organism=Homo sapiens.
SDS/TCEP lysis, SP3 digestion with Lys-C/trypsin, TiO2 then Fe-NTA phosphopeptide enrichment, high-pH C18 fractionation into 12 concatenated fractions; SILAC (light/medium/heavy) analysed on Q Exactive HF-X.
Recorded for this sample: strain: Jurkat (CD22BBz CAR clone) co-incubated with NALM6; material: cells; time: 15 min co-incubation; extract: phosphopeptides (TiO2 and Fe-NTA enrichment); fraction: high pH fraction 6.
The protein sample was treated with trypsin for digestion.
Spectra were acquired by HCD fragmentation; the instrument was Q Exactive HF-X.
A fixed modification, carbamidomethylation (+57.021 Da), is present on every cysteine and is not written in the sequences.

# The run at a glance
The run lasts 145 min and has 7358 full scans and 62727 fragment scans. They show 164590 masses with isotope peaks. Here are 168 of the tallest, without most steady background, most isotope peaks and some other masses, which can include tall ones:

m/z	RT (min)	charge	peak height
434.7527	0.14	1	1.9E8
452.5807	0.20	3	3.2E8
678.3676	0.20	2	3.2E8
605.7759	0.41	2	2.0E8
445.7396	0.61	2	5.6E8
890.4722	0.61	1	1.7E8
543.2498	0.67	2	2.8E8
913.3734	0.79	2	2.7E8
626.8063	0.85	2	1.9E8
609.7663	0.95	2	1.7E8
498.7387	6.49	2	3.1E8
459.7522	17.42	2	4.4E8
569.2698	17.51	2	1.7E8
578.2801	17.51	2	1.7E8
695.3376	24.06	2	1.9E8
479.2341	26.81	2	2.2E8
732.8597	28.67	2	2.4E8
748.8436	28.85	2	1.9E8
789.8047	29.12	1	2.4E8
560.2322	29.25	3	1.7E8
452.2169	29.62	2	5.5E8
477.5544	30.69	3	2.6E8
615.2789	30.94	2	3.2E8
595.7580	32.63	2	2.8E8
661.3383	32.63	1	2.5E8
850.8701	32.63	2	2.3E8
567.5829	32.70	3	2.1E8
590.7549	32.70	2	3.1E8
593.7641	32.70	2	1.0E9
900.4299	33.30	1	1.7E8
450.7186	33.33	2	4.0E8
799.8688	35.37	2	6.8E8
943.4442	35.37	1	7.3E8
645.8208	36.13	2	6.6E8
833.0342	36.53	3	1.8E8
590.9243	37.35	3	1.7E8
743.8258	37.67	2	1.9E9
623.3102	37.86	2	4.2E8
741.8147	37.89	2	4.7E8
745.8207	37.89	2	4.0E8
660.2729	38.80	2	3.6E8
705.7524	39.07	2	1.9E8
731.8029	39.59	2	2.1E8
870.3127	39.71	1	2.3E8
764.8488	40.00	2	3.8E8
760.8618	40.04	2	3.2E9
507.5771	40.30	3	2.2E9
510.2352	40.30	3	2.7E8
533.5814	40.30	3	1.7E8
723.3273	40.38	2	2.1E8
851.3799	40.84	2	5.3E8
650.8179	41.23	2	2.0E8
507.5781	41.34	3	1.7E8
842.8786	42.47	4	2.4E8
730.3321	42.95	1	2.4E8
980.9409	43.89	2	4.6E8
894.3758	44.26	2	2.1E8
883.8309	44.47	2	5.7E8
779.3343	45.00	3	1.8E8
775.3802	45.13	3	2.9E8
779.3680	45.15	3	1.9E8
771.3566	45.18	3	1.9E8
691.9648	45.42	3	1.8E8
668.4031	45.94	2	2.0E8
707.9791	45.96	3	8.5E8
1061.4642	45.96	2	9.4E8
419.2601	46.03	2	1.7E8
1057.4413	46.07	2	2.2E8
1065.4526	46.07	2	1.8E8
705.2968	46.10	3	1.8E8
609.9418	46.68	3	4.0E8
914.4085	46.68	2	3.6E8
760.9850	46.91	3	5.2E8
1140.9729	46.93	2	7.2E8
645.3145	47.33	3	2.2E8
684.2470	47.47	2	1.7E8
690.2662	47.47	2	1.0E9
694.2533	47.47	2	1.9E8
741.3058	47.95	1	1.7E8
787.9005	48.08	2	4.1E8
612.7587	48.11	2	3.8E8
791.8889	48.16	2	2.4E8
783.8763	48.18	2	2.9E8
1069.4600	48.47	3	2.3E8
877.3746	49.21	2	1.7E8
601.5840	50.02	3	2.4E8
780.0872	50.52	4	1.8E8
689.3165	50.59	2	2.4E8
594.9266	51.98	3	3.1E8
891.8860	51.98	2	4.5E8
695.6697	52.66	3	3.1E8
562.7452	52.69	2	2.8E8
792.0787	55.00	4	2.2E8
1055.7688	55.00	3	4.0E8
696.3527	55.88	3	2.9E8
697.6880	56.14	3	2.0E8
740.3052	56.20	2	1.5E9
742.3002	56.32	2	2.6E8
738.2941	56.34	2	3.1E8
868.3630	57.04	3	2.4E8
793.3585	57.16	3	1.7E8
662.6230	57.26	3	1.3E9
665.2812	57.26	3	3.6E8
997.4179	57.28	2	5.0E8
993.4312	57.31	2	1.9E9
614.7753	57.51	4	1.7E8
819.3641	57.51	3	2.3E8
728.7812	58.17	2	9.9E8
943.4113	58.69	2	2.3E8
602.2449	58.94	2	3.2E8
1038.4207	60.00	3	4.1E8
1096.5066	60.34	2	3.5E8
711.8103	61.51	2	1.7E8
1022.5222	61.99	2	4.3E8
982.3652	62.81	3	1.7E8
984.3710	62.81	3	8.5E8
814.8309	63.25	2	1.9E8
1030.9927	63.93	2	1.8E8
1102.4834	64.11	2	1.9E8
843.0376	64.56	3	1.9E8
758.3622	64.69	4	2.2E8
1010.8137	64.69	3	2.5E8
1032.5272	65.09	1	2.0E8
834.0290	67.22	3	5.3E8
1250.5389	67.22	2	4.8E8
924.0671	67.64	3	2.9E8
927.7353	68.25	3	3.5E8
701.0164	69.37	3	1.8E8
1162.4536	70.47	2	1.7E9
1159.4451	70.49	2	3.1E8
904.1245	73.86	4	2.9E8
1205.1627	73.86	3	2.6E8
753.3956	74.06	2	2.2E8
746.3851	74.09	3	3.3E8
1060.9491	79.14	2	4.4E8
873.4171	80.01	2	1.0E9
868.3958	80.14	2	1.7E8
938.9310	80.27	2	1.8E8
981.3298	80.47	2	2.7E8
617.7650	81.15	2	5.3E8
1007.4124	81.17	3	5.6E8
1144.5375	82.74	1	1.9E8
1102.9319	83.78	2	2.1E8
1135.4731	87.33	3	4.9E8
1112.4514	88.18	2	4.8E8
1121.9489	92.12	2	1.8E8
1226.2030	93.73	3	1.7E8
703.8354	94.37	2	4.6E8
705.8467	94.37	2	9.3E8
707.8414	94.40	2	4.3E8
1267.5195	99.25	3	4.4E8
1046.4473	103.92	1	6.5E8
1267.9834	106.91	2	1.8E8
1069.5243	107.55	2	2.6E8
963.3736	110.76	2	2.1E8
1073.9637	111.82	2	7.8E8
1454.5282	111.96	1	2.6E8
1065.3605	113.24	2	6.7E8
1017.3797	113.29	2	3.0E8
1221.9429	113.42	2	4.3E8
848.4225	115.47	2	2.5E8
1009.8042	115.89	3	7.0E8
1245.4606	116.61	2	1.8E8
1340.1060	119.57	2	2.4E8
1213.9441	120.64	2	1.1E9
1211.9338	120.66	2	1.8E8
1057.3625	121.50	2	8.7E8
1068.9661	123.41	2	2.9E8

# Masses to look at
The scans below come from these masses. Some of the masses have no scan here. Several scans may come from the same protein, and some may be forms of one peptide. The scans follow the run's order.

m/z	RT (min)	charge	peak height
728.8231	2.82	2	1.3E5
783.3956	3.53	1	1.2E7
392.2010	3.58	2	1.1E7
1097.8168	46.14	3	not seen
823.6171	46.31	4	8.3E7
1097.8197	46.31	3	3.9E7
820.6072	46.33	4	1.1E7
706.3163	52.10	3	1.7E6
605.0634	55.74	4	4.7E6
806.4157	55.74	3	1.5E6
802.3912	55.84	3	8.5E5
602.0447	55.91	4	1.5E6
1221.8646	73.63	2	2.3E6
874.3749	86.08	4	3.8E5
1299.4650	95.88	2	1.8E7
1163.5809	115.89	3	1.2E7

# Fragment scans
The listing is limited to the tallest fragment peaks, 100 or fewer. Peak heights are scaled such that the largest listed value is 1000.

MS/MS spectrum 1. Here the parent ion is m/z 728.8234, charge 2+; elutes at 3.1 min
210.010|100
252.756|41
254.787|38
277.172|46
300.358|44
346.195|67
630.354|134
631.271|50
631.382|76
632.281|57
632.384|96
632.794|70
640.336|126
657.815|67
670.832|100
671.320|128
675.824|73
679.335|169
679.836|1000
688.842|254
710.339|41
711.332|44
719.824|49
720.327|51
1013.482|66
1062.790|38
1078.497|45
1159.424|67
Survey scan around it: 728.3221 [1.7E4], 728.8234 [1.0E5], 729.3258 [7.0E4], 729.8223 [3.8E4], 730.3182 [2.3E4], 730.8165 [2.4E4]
Putative peptide: R[Label:13C(6)]NS[Phospho]CNVGGGGGGFK[Label:2H(4)] 0.65; else other 0.35
Labelled peaks: [(277.172, "b(2)"), (346.195, "b(3)-H3PO4"), (640.336, "y(8)"), (679.836, "precursor-H3PO4²⁺"), (719.824, "precursor-H2O²⁺"), (720.327, "precursor-H2O²⁺ M+1"), (1013.482, "y(11)"), (1159.424, "b(12)")]

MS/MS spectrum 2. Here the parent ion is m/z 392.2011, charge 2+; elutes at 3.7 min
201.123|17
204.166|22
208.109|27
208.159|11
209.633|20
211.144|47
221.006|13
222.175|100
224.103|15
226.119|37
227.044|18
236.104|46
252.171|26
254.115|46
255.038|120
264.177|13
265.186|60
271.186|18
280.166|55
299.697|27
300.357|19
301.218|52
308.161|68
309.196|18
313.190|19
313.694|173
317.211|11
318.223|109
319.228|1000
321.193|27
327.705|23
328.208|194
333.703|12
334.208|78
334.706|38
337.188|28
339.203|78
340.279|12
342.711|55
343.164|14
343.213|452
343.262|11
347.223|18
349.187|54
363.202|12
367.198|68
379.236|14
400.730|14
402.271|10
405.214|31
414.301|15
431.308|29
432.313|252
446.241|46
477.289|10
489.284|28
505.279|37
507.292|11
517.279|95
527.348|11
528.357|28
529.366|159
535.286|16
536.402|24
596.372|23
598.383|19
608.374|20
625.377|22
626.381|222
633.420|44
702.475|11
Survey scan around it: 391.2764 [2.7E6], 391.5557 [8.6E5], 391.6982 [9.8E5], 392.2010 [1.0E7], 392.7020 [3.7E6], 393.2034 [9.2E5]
Putative peptide: SS[Phospho]PLPAK[Label:2H(4)] 0.95
Labelled peaks: [(204.166, "y(2)-H2O"), (211.144, "int(PL)"), (222.175, "y(2)"), (227.044, "a(2)"), (254.115, "b(3)-H3PO4"), (255.038, "b(2)"), (265.186, "y(5)²⁺"), (299.697, "y(6)-H3PO4²⁺"), (301.218, "y(3)-H2O"), (319.228, "y(3)"), (343.213, "precursor-H3PO4²⁺"), (367.198, "b(4)-H3PO4"), (379.236, "int(PLPA)"), (414.301, "y(4)-H2O"), (432.313, "y(4)"), (529.366, "y(5)"), (535.286, "b(6)-H3PO4"), (598.383, "y(6)-H3PO4")]

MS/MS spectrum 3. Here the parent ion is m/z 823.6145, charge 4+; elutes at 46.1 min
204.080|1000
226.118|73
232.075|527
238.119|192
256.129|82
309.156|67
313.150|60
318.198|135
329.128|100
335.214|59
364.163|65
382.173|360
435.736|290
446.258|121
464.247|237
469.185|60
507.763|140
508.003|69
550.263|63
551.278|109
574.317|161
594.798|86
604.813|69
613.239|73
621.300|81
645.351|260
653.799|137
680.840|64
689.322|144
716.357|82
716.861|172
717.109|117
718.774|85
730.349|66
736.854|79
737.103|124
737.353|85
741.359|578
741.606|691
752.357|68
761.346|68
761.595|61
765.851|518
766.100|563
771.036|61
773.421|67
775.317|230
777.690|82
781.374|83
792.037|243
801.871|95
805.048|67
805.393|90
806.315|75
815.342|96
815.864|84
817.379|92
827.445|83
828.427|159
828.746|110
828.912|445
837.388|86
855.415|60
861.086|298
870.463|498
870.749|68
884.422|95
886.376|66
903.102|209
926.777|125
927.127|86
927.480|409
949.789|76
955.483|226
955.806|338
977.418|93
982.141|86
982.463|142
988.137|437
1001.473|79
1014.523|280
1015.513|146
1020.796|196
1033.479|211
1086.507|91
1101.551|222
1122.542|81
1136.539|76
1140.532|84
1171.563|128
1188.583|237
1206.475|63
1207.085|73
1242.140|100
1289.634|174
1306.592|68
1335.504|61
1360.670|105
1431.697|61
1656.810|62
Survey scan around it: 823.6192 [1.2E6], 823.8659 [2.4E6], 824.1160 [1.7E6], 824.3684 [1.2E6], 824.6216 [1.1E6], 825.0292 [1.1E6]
Putative peptide: CAPSAGS[Phospho]PAAAVGR[Label:13C(6)]ES[Phospho]PGAAATSSSGPQAQQHR[Label:13C(6)] 0.75; else CAPS[Phospho]AGSPAAAVGR[Label:13C(6)]ES[Phospho]PGAAATSSSGPQAQQHR[Label:13C(6)] 0.25
The site of the modification is ambiguous.
Labelled peaks for the first candidate: [(204.080, "a(2)"), (226.118, "int(PQ)"), (232.075, "b(2)"), (238.119, "int(APS-H2O)"), (256.129, "int(APS)"), (313.150, "int(PSAG)"), (318.198, "y(2)"), (329.128, "b(3)"), (435.736, "y(7)²⁺"), (446.258, "y(3)"), (464.247, "y(8)²⁺"), (469.185, "b(5)-H2O"), (507.763, "y(9)²⁺"), (551.278, "y(10)²⁺"), (574.317, "y(4)"), (594.798, "y(11)²⁺"), (613.239, "b(7)-H3PO4"), (645.351, "y(5)"), (680.840, "y(13)²⁺"), (716.357, "y(14)²⁺"), (765.851, "y(31)⁴⁺"), (766.100, "y(31)⁴⁺ M+1"), (773.421, "y(6)"), (781.374, "y(23)³⁺"), (805.048, "y(24)³⁺"), (828.912, "y(17)²⁺"), (861.086, "y(26)³⁺"), (870.463, "y(7)"), (927.480, "y(8)"), (1014.523, "y(9)"), (1020.796, "y(31)³⁺"), (1086.507, "y(21)²⁺"), (1101.551, "y(10)"), (1171.563, "y(23)²⁺"), (1188.583, "y(11)"), (1207.085, "y(24)²⁺"), (1242.140, "y(26)-H3PO4²⁺"), (1289.634, "y(12)"), (1360.670, "y(13)"), (1431.697, "y(14)"), (1656.810, "y(17)")]

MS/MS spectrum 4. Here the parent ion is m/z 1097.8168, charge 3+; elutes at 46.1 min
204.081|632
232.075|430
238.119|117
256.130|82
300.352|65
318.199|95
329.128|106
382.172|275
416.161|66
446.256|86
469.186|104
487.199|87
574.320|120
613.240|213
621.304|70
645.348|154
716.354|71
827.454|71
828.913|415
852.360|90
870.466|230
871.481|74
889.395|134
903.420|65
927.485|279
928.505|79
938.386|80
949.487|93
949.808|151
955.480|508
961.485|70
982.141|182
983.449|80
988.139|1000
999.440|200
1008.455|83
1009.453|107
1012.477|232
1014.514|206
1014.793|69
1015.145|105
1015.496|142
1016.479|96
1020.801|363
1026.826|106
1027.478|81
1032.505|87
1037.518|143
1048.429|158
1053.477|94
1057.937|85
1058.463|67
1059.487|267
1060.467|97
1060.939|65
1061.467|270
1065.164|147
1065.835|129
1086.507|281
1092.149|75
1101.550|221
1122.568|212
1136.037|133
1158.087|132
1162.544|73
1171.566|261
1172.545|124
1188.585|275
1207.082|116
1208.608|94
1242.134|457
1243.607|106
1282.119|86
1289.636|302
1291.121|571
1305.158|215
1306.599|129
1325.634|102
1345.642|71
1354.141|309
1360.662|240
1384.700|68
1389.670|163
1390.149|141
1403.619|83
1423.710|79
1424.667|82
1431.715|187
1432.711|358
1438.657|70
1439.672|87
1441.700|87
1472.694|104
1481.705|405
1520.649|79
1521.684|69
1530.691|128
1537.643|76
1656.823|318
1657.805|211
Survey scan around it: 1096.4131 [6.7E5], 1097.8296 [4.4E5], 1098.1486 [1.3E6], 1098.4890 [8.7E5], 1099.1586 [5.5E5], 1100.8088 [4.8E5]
Putative peptide: CAPSAGS[Phospho]PAAAVGR[Label:13C(6)]ES[Phospho]PGAAATSSSGPQAQQHR[Label:13C(6)] 0.99
Labelled peaks: [(204.081, "a(2)"), (232.075, "b(2)"), (238.119, "int(APS-H2O)"), (256.130, "int(APS)"), (318.199, "y(2)"), (329.128, "b(3)"), (416.161, "b(4)"), (446.256, "y(3)"), (469.186, "b(5)-H2O"), (487.199, "b(5)"), (574.320, "y(4)"), (613.240, "b(7)-H3PO4"), (621.304, "b(14)-H3PO4²⁺"), (645.348, "y(5)"), (716.354, "y(14)²⁺"), (828.913, "y(17)²⁺"), (852.360, "b(10)-H3PO4"), (870.466, "y(7)"), (903.420, "y(18)-H2O²⁺"), (927.485, "y(8)"), (1014.514, "y(9)"), (1020.801, "y(31)³⁺"), (1037.518, "y(21)-H3PO4²⁺"), (1065.164, "precursor-H3PO4³⁺"), (1086.507, "y(21)²⁺"), (1092.149, "precursor-NH3³⁺"), (1101.550, "y(10)"), (1122.568, "y(23)-H3PO4²⁺"), (1136.037, "y(22)²⁺"), (1158.087, "y(24)-H3PO4²⁺"), (1162.544, "y(23)-H2O²⁺"), (1171.566, "y(23)²⁺"), (1188.585, "y(11)"), (1207.082, "y(24)²⁺"), (1242.134, "y(26)-H3PO4²⁺"), (1282.119, "y(26)-H2O²⁺"), (1289.636, "y(12)"), (1291.121, "y(26)²⁺"), (1325.634, "y(27)-H3PO4²⁺"), (1354.141, "y(28)-H3PO4²⁺"), (1360.662, "y(13)"), (1389.670, "y(29)-H3PO4²⁺"), (1431.715, "y(14)"), (1438.657, "y(29)²⁺"), (1481.705, "y(31)-H3PO4²⁺"), (1521.684, "y(31)-H2O²⁺"), (1530.691, "y(31)²⁺"), (1537.643, "b(16)-H3PO4"), (1656.823, "y(17)")]

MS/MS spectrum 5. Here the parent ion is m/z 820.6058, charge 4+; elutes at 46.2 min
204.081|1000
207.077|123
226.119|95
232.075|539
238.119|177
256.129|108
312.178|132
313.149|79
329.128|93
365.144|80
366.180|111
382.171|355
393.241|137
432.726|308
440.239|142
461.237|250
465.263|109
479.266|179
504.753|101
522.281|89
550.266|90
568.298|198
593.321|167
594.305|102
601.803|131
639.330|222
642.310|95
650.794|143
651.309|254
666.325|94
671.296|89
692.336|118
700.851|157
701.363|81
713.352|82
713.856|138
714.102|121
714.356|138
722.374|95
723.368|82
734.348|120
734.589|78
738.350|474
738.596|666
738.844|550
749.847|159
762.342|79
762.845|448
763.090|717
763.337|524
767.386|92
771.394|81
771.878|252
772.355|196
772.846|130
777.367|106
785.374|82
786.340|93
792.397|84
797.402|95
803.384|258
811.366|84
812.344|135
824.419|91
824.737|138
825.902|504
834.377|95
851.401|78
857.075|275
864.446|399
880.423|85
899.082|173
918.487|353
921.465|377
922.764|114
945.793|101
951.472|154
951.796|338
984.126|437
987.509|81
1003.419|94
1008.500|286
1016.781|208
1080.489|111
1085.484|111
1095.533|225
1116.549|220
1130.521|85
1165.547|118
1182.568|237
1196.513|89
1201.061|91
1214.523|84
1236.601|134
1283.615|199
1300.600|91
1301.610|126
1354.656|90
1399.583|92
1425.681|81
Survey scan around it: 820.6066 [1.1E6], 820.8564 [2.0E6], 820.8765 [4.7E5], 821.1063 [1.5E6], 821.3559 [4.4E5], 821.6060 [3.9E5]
Relative to scan 4, this peptide measures about 12.03 Da lighter. Recurring here: that scan's b(2) and b(3). Moved by the same mass, divided by the ion's charge: scan 4's y(21)²⁺ to 1080.489, y(23)²⁺ to 1165.547, y(24)²⁺ to 1201.061, y(31)³⁺ to 1016.781.
Putative peptide: CAPSAGS[Phospho]PAAAVGRES[Phospho]PGAAATSSSGPQAQQHR 0.80; else CAPS[Phospho]AGSPAAAVGRES[Phospho]PGAAATSSSGPQAQQHR 0.20
The site of the modification is ambiguous.
Labelled peaks for the first candidate: [(204.081, "a(2)"), (226.119, "int(PGA)"), (232.075, "b(2)"), (238.119, "int(APS-H2O)"), (256.129, "int(APS)"), (312.178, "y(2)"), (313.149, "int(PSAG)"), (329.128, "b(3)"), (432.726, "y(7)²⁺"), (440.239, "y(3)"), (461.237, "y(8)²⁺"), (504.753, "y(9)²⁺"), (568.298, "y(4)"), (639.330, "y(5)"), (642.310, "y(12)²⁺"), (713.352, "y(14)²⁺"), (713.856, "y(14)²⁺ M+1"), (714.356, "y(14)²⁺ M+2"), (762.845, "y(31)⁴⁺"), (763.090, "y(31)⁴⁺ M+1"), (763.337, "y(31)⁴⁺ M+2"), (767.386, "y(6)"), (777.367, "y(16)²⁺"), (825.902, "y(17)²⁺"), (857.075, "y(26)³⁺"), (864.446, "y(7)"), (921.465, "y(8)"), (1008.500, "y(9)"), (1016.781, "y(31)³⁺"), (1080.489, "y(21)²⁺"), (1095.533, "y(10)"), (1116.549, "y(23)-H3PO4²⁺"), (1165.547, "y(23)²⁺"), (1182.568, "y(11)"), (1201.061, "y(24)²⁺"), (1283.615, "y(12)"), (1354.656, "y(13)"), (1425.681, "y(14)")]

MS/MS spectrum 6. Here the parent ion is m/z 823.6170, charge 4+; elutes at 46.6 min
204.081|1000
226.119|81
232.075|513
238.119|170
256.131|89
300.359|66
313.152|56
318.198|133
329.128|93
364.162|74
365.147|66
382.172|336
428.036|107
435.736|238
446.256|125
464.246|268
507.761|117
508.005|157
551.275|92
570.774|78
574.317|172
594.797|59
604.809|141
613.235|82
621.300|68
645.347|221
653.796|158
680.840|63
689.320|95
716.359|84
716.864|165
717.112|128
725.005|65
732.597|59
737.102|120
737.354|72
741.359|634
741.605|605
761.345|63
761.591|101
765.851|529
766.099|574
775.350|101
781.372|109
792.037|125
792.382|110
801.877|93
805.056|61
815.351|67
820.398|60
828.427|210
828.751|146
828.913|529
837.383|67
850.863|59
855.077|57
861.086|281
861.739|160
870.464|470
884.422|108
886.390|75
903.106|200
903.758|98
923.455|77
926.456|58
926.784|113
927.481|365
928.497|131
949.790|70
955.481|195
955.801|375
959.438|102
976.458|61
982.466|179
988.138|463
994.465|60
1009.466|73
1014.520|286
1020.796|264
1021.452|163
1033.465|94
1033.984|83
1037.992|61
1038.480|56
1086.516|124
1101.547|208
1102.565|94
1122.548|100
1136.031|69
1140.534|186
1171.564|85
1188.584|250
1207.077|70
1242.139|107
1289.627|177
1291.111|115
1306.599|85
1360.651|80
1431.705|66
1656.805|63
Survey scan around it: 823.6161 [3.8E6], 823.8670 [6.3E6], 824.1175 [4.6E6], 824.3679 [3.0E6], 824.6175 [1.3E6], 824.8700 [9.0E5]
Same neutral mass as scan 4, at another charge and at about the same time. The peaks in common include scan 4's y(17), y(17)²⁺, y(21)²⁺, y(22)²⁺, y(23)²⁺, y(24)²⁺, y(26)²⁺ and y(31)³⁺.
Putative peptide: CAPSAGS[Phospho]PAAAVGR[Label:13C(6)]ES[Phospho]PGAAATSSSGPQAQQHR[Label:13C(6)] 0.75; else CAPS[Phospho]AGSPAAAVGR[Label:13C(6)]ES[Phospho]PGAAATSSSGPQAQQHR[Label:13C(6)] 0.25
The site of the modification is ambiguous.
Labelled peaks for the first candidate: [(204.081, "a(2)"), (226.119, "int(PQ)"), (232.075, "b(2)"), (238.119, "int(APS-H2O)"), (256.131, "int(APS)"), (313.152, "int(PSAG)"), (318.198, "y(2)"), (329.128, "b(3)"), (435.736, "y(7)²⁺"), (446.256, "y(3)"), (464.246, "y(8)²⁺"), (507.761, "y(9)²⁺"), (551.275, "y(10)²⁺"), (574.317, "y(4)"), (594.797, "y(11)²⁺"), (613.235, "b(7)-H3PO4"), (645.347, "y(5)"), (680.840, "y(13)²⁺"), (716.359, "y(14)²⁺"), (765.851, "y(31)⁴⁺"), (766.099, "y(31)⁴⁺ M+1"), (781.372, "y(23)³⁺"), (805.056, "y(24)³⁺"), (820.398, "y(17)-NH3²⁺"), (828.913, "y(17)²⁺"), (861.086, "y(26)³⁺"), (870.464, "y(7)"), (927.481, "y(8)"), (959.438, "y(29)³⁺"), (1014.520, "y(9)"), (1020.796, "y(31)³⁺"), (1086.516, "y(21)²⁺"), (1101.547, "y(10)"), (1122.548, "y(23)-H3PO4²⁺"), (1136.031, "y(22)²⁺"), (1171.564, "y(23)²⁺"), (1188.584, "y(11)"), (1207.077, "y(24)²⁺"), (1242.139, "y(26)-H3PO4²⁺"), (1289.627, "y(12)"), (1291.111, "y(26)²⁺"), (1360.651, "y(13)"), (1431.705, "y(14)"), (1656.805, "y(17)")]

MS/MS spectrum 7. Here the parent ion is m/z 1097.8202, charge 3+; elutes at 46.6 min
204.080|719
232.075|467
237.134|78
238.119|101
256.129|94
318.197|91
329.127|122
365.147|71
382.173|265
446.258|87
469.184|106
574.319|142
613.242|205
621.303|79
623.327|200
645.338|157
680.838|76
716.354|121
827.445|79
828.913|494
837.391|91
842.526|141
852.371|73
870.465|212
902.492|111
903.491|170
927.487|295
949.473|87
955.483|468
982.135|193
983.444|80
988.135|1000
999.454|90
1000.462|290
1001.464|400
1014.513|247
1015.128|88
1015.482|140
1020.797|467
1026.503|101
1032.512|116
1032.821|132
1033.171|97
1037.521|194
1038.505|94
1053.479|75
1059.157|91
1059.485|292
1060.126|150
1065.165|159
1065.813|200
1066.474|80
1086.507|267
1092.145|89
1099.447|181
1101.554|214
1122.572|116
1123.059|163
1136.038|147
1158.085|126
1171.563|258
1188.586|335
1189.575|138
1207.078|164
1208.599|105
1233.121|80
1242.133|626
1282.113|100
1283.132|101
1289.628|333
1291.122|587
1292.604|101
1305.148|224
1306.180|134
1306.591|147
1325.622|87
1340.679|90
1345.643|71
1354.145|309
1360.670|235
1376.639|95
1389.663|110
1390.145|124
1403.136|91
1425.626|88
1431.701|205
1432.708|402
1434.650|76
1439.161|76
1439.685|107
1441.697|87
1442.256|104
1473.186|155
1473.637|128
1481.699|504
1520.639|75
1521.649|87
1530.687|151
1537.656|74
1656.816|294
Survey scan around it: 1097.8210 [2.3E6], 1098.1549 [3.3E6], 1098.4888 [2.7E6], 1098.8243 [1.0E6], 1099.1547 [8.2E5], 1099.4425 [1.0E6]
The same precursor as scan 4 and at about the same time. The peaks in common include scan 4's y(17)²⁺, y(21)²⁺, y(22)²⁺, y(23)²⁺, y(24)²⁺, y(26)²⁺, y(31)²⁺ and y(31)³⁺.
Putative peptide: CAPSAGS[Phospho]PAAAVGR[Label:13C(6)]ES[Phospho]PGAAATSSSGPQAQQHR[Label:13C(6)] 0.99
Labelled peaks: [(204.080, "a(2)"), (232.075, "b(2)"), (238.119, "int(APS-H2O)"), (256.129, "int(APS)"), (318.197, "y(2)"), (329.127, "b(3)"), (446.258, "y(3)"), (469.184, "b(5)-H2O"), (574.319, "y(4)"), (613.242, "b(7)-H3PO4"), (680.838, "y(13)²⁺"), (716.354, "y(14)²⁺"), (828.913, "y(17)²⁺"), (852.371, "b(10)-H3PO4"), (870.465, "y(7)"), (927.487, "y(8)"), (1014.513, "y(9)"), (1020.797, "y(31)³⁺"), (1037.521, "y(21)-H3PO4²⁺"), (1065.165, "precursor-H3PO4³⁺"), (1086.507, "y(21)²⁺"), (1092.145, "precursor-NH3³⁺"), (1101.554, "y(10)"), (1122.572, "y(23)-H3PO4²⁺"), (1136.038, "y(22)²⁺"), (1158.085, "y(24)-H3PO4²⁺"), (1171.563, "y(23)²⁺"), (1188.586, "y(11)"), (1207.078, "y(24)²⁺"), (1242.133, "y(26)-H3PO4²⁺"), (1282.113, "y(26)-H2O²⁺"), (1289.628, "y(12)"), (1291.122, "y(26)²⁺"), (1325.622, "y(27)-H3PO4²⁺"), (1354.145, "y(28)-H3PO4²⁺"), (1360.670, "y(13)"), (1389.663, "y(29)-H3PO4²⁺"), (1403.136, "y(28)²⁺"), (1431.701, "y(14)"), (1473.637, "y(30)-NH3²⁺"), (1481.699, "y(31)-H3PO4²⁺"), (1530.687, "y(31)²⁺"), (1537.656, "b(16)-H3PO4"), (1656.816, "y(17)")]

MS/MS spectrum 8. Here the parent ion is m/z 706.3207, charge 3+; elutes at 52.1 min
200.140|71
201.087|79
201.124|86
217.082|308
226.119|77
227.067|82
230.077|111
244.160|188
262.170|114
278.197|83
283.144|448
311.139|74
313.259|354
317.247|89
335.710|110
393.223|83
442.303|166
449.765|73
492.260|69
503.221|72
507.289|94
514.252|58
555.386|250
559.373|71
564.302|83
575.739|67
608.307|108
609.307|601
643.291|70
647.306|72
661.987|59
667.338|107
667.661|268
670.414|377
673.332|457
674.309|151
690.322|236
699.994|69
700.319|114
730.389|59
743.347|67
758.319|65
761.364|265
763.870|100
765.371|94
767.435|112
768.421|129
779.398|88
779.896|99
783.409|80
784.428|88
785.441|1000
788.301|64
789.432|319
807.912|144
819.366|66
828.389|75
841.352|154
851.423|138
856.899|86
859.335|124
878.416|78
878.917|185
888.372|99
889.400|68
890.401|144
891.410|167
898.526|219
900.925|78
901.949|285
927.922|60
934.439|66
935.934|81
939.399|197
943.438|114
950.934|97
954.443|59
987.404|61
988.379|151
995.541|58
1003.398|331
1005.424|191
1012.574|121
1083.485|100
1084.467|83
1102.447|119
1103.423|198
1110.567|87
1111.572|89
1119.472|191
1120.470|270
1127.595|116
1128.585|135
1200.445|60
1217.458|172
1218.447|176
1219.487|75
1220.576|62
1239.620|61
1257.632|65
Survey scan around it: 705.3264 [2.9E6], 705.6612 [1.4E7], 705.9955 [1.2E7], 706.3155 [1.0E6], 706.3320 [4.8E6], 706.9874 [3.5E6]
Putative peptide: no peptide assigned

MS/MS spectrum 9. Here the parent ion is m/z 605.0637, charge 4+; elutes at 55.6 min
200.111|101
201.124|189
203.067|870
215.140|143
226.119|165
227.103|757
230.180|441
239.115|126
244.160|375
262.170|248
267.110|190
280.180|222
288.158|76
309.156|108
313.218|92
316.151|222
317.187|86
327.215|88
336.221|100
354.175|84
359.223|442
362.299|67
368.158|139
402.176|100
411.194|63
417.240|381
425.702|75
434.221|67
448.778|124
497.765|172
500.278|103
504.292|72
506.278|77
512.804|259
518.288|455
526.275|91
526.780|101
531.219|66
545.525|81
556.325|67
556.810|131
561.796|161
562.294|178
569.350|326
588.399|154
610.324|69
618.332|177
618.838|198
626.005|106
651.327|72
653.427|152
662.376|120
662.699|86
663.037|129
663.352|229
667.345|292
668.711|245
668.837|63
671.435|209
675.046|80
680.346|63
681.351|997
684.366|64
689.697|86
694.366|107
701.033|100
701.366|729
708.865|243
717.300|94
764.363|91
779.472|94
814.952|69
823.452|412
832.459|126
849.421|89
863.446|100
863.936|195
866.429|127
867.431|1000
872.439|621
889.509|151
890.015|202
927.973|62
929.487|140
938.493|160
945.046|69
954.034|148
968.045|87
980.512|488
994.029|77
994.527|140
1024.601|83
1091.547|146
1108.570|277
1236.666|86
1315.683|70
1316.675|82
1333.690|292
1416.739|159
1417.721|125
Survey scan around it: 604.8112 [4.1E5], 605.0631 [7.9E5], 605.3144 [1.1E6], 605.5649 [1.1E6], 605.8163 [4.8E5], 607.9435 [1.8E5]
Putative peptide: SDIPEK[Label:2H(4)]PK[Label:2H(4)]T[Phospho]PQQLWYTHEK[Label:2H(4)] 0.99
Labelled peaks: [(203.067, "b(2)"), (226.119, "int(PQ)"), (227.103, "int(PE)"), (230.180, "int(K[Label:2H(4)]P)"), (239.115, "int(TH)"), (262.170, "y(2)-H2O"), (267.110, "int(HE)"), (280.180, "y(2)"), (288.158, "a(3)"), (316.151, "b(3)"), (354.175, "int(PQQ)"), (359.223, "int(PEK[Label:2H(4)])"), (362.299, "int(K[Label:2H(4)]PK[Label:2H(4)])"), (368.158, "int(THE)"), (402.176, "int(YTH)"), (411.194, "int(PK[Label:2H(4)]T[Phospho])"), (417.240, "y(3)"), (425.702, "y(6)-NH3²⁺"), (434.221, "y(6)²⁺"), (500.278, "y(4)-H2O"), (518.288, "y(4)"), (526.275, "y(16)⁴⁺"), (531.219, "int(YTHE)"), (588.399, "int(PEK[Label:2H(4)]PK[Label:2H(4)])"), (626.005, "y(14)³⁺"), (667.345, "y(10)²⁺"), (681.351, "y(5)"), (701.366, "y(16)³⁺"), (708.865, "y(11)-H3PO4²⁺"), (764.363, "int(PK[Label:2H(4)]T[Phospho]PQQ)"), (823.452, "y(13)-H3PO4²⁺"), (849.421, "y(6)-H2O"), (863.446, "y(13)-H2O²⁺"), (863.936, "y(13)-NH3²⁺"), (867.431, "y(6)"), (872.439, "y(13)²⁺"), (889.509, "y(14)-H3PO4²⁺"), (890.015, "y(14)-H3PO4²⁺ M+1"), (929.487, "y(14)-H2O²⁺"), (938.493, "y(14)²⁺"), (954.034, "y(15)-H3PO4²⁺"), (980.512, "y(7)"), (994.029, "y(15)-H2O²⁺"), (994.527, "y(15)-H2O²⁺ M+1"), (1091.547, "y(8)-NH3"), (1108.570, "y(8)"), (1315.683, "y(10)-H2O"), (1316.675, "y(10)-NH3"), (1333.690, "y(10)"), (1416.739, "y(11)-H3PO4")]

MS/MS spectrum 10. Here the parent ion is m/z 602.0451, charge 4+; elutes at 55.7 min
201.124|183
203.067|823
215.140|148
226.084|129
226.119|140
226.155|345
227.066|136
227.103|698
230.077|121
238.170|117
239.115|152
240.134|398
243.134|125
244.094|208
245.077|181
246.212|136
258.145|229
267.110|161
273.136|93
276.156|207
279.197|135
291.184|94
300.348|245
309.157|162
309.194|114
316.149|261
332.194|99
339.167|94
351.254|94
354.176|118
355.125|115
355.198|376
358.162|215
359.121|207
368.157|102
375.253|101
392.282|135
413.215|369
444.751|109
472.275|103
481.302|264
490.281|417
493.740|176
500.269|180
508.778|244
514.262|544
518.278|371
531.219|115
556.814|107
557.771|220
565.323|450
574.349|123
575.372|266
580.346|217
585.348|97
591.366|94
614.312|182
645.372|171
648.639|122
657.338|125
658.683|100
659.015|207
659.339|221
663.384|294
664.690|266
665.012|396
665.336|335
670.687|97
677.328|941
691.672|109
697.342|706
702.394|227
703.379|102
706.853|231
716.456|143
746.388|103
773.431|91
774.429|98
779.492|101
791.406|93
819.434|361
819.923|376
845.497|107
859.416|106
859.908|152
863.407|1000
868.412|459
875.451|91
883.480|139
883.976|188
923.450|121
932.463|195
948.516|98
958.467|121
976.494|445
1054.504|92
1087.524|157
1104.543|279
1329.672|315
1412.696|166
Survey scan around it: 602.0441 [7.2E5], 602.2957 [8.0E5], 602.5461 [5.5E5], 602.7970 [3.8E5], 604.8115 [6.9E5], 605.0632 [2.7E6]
Relative to scan 9, the neutral mass is about 12.07 Da lighter. Recurring here: scan 9's b(2) and b(3). Moved by the same mass, divided by the ion's charge: scan 9's y(14)²⁺ to 932.463, y(16)³⁺ to 697.342.
Putative peptide: SDIPEKPKT[Phospho]PQQLWYTHEK 0.99
Labelled peaks: [(203.067, "b(2)"), (258.145, "y(2)-H2O"), (276.156, "y(2)"), (316.149, "b(3)"), (339.167, "y(5)²⁺"), (354.176, "int(PQQ)"), (355.198, "int(PEK)"), (368.157, "int(THE)"), (413.215, "y(3)"), (514.262, "y(4)"), (531.219, "int(YTHE)"), (580.346, "int(PEKPK)"), (665.336, "y(10)²⁺"), (677.328, "y(5)"), (697.342, "y(16)³⁺"), (706.853, "y(11)-H3PO4²⁺"), (819.434, "y(13)-H3PO4²⁺"), (859.416, "y(13)-H2O²⁺"), (859.908, "y(13)-NH3²⁺"), (863.407, "y(6)"), (868.412, "y(13)²⁺"), (883.480, "y(14)-H3PO4²⁺"), (883.976, "y(14)-H3PO4²⁺ M+1"), (923.450, "y(14)-H2O²⁺"), (932.463, "y(14)²⁺"), (976.494, "y(7)"), (1087.524, "y(8)-NH3"), (1104.543, "y(8)"), (1329.672, "y(10)"), (1412.696, "y(11)-H3PO4")]

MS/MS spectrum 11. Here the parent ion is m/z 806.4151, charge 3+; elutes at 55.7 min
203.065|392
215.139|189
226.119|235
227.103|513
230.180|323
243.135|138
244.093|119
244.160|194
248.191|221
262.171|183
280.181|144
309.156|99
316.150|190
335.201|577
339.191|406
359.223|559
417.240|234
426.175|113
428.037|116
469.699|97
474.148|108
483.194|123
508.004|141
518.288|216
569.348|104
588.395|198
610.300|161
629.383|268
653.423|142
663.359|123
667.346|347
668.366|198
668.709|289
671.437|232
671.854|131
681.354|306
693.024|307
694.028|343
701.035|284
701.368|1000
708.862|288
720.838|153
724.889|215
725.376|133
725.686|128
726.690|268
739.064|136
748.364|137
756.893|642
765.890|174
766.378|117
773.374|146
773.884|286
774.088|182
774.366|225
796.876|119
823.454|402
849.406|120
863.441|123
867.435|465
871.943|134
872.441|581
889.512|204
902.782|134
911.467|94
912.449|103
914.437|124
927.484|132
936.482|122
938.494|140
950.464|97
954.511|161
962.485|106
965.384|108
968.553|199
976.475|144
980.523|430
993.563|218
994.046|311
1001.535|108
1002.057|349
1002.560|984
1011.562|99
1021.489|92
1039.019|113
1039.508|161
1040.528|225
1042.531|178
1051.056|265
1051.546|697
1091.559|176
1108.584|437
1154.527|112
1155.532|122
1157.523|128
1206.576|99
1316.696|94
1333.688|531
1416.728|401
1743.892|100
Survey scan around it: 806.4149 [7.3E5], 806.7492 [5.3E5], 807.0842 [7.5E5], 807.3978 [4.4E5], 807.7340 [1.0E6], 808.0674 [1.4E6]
Same neutral mass as scan 9, at another charge and at about the same time. Shared peaks include that scan's y(6), y(7), y(8), y(10), y(10)²⁺, y(13)²⁺, y(14)²⁺ and y(16)³⁺.
Putative peptide: SDIPEK[Label:2H(4)]PK[Label:2H(4)]T[Phospho]PQQLWYTHEK[Label:2H(4)] 0.99
Labelled peaks: [(203.065, "b(2)"), (262.171, "y(2)-H2O"), (280.181, "y(2)"), (316.150, "b(3)"), (359.223, "int(PEK[Label:2H(4)])"), (417.240, "y(3)"), (518.288, "y(4)"), (588.395, "int(PEK[Label:2H(4)]PK[Label:2H(4)])"), (610.300, "y(9)-NH3²⁺"), (667.346, "y(10)²⁺"), (681.354, "y(5)"), (701.368, "y(16)³⁺"), (708.862, "y(11)-H3PO4²⁺"), (739.064, "y(17)³⁺"), (823.454, "y(13)-H3PO4²⁺"), (849.406, "y(6)-H2O"), (863.441, "y(13)-H2O²⁺"), (867.435, "y(6)"), (872.441, "y(13)²⁺"), (889.512, "y(14)-H3PO4²⁺"), (938.494, "y(14)²⁺"), (950.464, "b(15)²⁺"), (980.523, "y(7)"), (1002.560, "y(16)-H3PO4²⁺"), (1042.531, "y(16)-H2O²⁺"), (1051.546, "y(16)²⁺"), (1091.559, "y(8)-NH3"), (1108.584, "y(8)"), (1333.688, "y(10)"), (1416.728, "y(11)-H3PO4"), (1743.892, "y(13)")]

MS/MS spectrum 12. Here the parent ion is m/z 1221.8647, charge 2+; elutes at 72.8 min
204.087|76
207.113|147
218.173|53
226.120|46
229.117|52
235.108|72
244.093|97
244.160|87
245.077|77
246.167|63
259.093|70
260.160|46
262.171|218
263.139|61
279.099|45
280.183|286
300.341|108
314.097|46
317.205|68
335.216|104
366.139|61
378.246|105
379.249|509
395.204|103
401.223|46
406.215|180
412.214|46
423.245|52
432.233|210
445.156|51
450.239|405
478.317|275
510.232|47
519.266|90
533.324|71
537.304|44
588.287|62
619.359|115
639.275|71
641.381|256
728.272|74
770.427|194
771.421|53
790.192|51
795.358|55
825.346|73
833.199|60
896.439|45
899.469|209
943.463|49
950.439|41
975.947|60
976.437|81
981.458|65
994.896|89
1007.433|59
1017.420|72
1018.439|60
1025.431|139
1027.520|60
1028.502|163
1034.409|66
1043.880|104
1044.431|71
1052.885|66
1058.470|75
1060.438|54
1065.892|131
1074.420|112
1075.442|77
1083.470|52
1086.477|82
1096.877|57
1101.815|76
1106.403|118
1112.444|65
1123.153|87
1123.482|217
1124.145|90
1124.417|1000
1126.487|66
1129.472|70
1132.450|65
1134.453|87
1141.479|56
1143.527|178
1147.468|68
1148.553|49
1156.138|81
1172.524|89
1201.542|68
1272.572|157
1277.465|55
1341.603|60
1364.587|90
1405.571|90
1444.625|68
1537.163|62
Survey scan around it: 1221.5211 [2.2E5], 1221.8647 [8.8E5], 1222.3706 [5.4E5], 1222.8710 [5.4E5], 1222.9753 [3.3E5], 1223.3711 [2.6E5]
Putative peptide: unassigned

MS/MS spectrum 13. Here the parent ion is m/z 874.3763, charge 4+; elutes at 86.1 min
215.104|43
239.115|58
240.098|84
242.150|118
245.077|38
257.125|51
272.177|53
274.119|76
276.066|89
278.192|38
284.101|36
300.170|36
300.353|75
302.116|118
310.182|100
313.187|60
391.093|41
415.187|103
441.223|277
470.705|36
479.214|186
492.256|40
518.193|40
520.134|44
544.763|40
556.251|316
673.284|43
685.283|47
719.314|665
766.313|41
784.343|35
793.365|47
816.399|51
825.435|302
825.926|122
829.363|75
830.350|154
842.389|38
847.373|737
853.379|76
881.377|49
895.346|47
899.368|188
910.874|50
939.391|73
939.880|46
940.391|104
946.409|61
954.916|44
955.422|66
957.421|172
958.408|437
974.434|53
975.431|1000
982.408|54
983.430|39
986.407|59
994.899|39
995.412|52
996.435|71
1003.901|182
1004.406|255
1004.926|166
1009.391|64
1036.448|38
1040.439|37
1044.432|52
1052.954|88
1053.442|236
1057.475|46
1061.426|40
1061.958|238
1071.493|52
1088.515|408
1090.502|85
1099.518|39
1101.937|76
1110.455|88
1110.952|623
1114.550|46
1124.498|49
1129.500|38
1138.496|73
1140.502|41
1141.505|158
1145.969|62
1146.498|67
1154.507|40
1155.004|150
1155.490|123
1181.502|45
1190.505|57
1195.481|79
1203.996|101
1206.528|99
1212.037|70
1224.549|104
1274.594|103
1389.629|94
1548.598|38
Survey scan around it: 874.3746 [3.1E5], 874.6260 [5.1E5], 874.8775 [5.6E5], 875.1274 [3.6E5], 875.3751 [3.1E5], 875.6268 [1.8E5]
Putative peptide: DCDENK[Label:2H(4)]ENK[Label:2H(4)]T[Phospho]PEGSQGEVDWLQQYDMER[Label:13C(6)] 0.75; else DCDENK[Label:2H(4)]ENK[Label:2H(4)]TPEGS[Phospho]QGEVDWLQQYDMER[Label:13C(6)] 0.25
The site of the modification is ambiguous.
Labelled peaks for the first candidate: [(215.104, "int(VD)"), (242.150, "int(LQ)"), (245.077, "int(DE)"), (257.125, "int(QQ)"), (272.177, "int(WL-CO)"), (274.119, "int(DW-CO)"), (276.066, "b(2)"), (300.170, "int(WL)"), (302.116, "int(DW)"), (310.182, "y(2)"), (391.093, "b(3)"), (415.187, "y(6)-H2O²⁺"), (441.223, "y(3)"), (479.214, "y(7)-H2O²⁺"), (520.134, "b(4)"), (544.763, "y(8)²⁺"), (556.251, "y(4)"), (719.314, "y(5)"), (829.363, "y(20)³⁺"), (830.350, "y(6)-NH3"), (847.373, "y(6)"), (895.346, "b(7)"), (910.874, "b(15)²⁺"), (939.391, "b(16)²⁺"), (954.916, "b(17)-H3PO4²⁺"), (955.422, "b(17)-H3PO4²⁺ M+1"), (957.421, "y(7)-H2O"), (958.408, "y(7)-NH3"), (975.431, "y(7)"), (994.899, "b(17)-H2O²⁺"), (1003.901, "b(17)²⁺"), (1004.406, "b(17)²⁺ M+1"), (1009.391, "b(8)"), (1044.432, "b(18)-H2O²⁺"), (1053.442, "b(18)²⁺"), (1061.958, "b(19)-H3PO4²⁺"), (1071.493, "y(8)-NH3"), (1088.515, "y(8)"), (1101.937, "b(19)-H2O²⁺"), (1110.952, "b(19)²⁺"), (1141.505, "b(9)"), (1155.004, "b(20)-H3PO4²⁺"), (1195.481, "b(20)-NH3²⁺"), (1203.996, "b(20)²⁺"), (1224.549, "b(10)-H3PO4"), (1274.594, "y(9)"), (1389.629, "y(10)"), (1548.598, "b(12)")]

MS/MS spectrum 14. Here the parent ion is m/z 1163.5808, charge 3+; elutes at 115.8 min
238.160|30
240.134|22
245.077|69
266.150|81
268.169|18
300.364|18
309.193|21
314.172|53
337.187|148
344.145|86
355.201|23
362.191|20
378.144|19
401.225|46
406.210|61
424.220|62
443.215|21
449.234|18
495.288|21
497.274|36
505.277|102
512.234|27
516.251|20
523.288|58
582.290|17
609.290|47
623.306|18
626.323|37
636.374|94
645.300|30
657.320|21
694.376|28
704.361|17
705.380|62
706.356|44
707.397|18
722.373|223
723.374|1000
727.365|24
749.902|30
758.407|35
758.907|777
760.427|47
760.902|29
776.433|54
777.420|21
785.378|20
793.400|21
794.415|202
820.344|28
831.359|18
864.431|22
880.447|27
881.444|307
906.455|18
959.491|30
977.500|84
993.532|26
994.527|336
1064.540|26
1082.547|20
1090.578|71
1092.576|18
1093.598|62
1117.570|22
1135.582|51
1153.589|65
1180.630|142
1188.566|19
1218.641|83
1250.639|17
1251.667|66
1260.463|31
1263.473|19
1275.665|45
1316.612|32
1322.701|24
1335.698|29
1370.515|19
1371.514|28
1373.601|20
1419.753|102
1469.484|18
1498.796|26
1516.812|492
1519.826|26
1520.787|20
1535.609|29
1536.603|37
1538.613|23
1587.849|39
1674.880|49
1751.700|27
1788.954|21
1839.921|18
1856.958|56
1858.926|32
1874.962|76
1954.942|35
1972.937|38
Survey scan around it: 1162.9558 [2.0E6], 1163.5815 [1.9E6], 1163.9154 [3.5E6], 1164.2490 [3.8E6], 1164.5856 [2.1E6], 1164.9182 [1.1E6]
Putative peptide: DEVVS[Phospho]PLPSALQGPSGSLSAPPAASVISAPPSSSSR[Label:13C(6)] 0.98
Labelled peaks: [(240.134, "int(PAA)"), (245.077, "b(2)"), (266.150, "int(APP)"), (268.169, "y(2)"), (337.187, "int(APPA)"), (344.145, "b(3)"), (355.201, "y(3)"), (362.191, "y(7)²⁺"), (378.144, "int(S[Phospho]PL)"), (424.220, "y(4)-H2O"), (443.215, "b(4)"), (497.274, "int(PSALQ)"), (512.234, "b(5)-H3PO4"), (523.288, "int(PPAASV)"), (609.290, "b(6)-H3PO4"), (626.323, "y(6)"), (706.356, "y(7)-NH3"), (722.373, "b(7)-H3PO4"), (723.374, "y(7)"), (749.902, "y(16)-H2O²⁺"), (758.907, "y(16)²⁺"), (794.415, "y(8)"), (820.344, "b(7)"), (881.444, "y(9)"), (906.455, "b(9)-H3PO4"), (977.500, "b(10)-H3PO4"), (994.527, "y(10)"), (1090.578, "b(11)-H3PO4"), (1093.598, "y(11)"), (1180.630, "y(12)"), (1188.566, "b(11)"), (1218.641, "b(12)-H3PO4"), (1251.667, "y(13)"), (1275.665, "b(13)-H3PO4"), (1316.612, "b(12)"), (1322.701, "y(14)"), (1419.753, "y(15)"), (1498.796, "y(16)-H2O"), (1516.812, "y(16)"), (1587.849, "y(17)"), (1674.880, "y(18)"), (1972.937, "b(20)")]

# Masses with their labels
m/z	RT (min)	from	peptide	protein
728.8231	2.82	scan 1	R[Label:13C(6)]NS[Phospho]CNVGGGGGGFK[Label:2H(4)] (uncertain)	MEPCE, if the peptide is right
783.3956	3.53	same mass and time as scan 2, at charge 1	SS[Phospho]PLPAK[Label:2H(4)]	MEPCE
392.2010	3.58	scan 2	SS[Phospho]PLPAK[Label:2H(4)]	MEPCE
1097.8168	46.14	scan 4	CAPSAGS[Phospho]PAAAVGR[Label:13C(6)]ES[Phospho]PGAAATSSSGPQAQQHR[Label:13C(6)]	MEPCE
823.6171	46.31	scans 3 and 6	CAPSAGS[Phospho]PAAAVGR[Label:13C(6)]ES[Phospho]PGAAATSSSGPQAQQHR[Label:13C(6)] (site uncertain)	MEPCE
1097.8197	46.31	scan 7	CAPSAGS[Phospho]PAAAVGR[Label:13C(6)]ES[Phospho]PGAAATSSSGPQAQQHR[Label:13C(6)]	MEPCE
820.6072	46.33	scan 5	CAPSAGS[Phospho]PAAAVGRES[Phospho]PGAAATSSSGPQAQQHR (site uncertain)	MEPCE
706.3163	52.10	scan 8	unknown	-
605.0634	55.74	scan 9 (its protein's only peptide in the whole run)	SDIPEK[Label:2H(4)]PK[Label:2H(4)]T[Phospho]PQQLWYTHEK[Label:2H(4)]	UBTF (rests on one peptide)
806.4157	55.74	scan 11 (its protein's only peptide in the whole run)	SDIPEK[Label:2H(4)]PK[Label:2H(4)]T[Phospho]PQQLWYTHEK[Label:2H(4)]	UBTF (rests on one peptide)
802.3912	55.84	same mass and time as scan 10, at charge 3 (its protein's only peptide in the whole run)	SDIPEKPKT[Phospho]PQQLWYTHEK	UBTF (rests on one peptide)
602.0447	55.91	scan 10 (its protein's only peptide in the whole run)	SDIPEKPKT[Phospho]PQQLWYTHEK	UBTF (rests on one peptide)
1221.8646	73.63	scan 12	unknown	-
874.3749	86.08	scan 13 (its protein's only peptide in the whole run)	DCDENK[Label:2H(4)]ENK[Label:2H(4)]T[Phospho]PEGSQGEVDWLQQYDMER[Label:13C(6)] (site uncertain)	USP37 (rests on one peptide)
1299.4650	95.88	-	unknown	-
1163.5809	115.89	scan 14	DEVVS[Phospho]PLPSALQGPSGSLSAPPAASVISAPPSSSSR[Label:13C(6)]	MEPCE

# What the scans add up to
- Scans 2, 3, 4, 5, 6, 7 and 14: 3 peptides of 7SK snRNA methylphosphate capping enzyme (MEPCE, Q7L2J0). These scans cover residues 54-86, 216-222 and 326-361 of its 689 residues. Scan 1 may belong here too.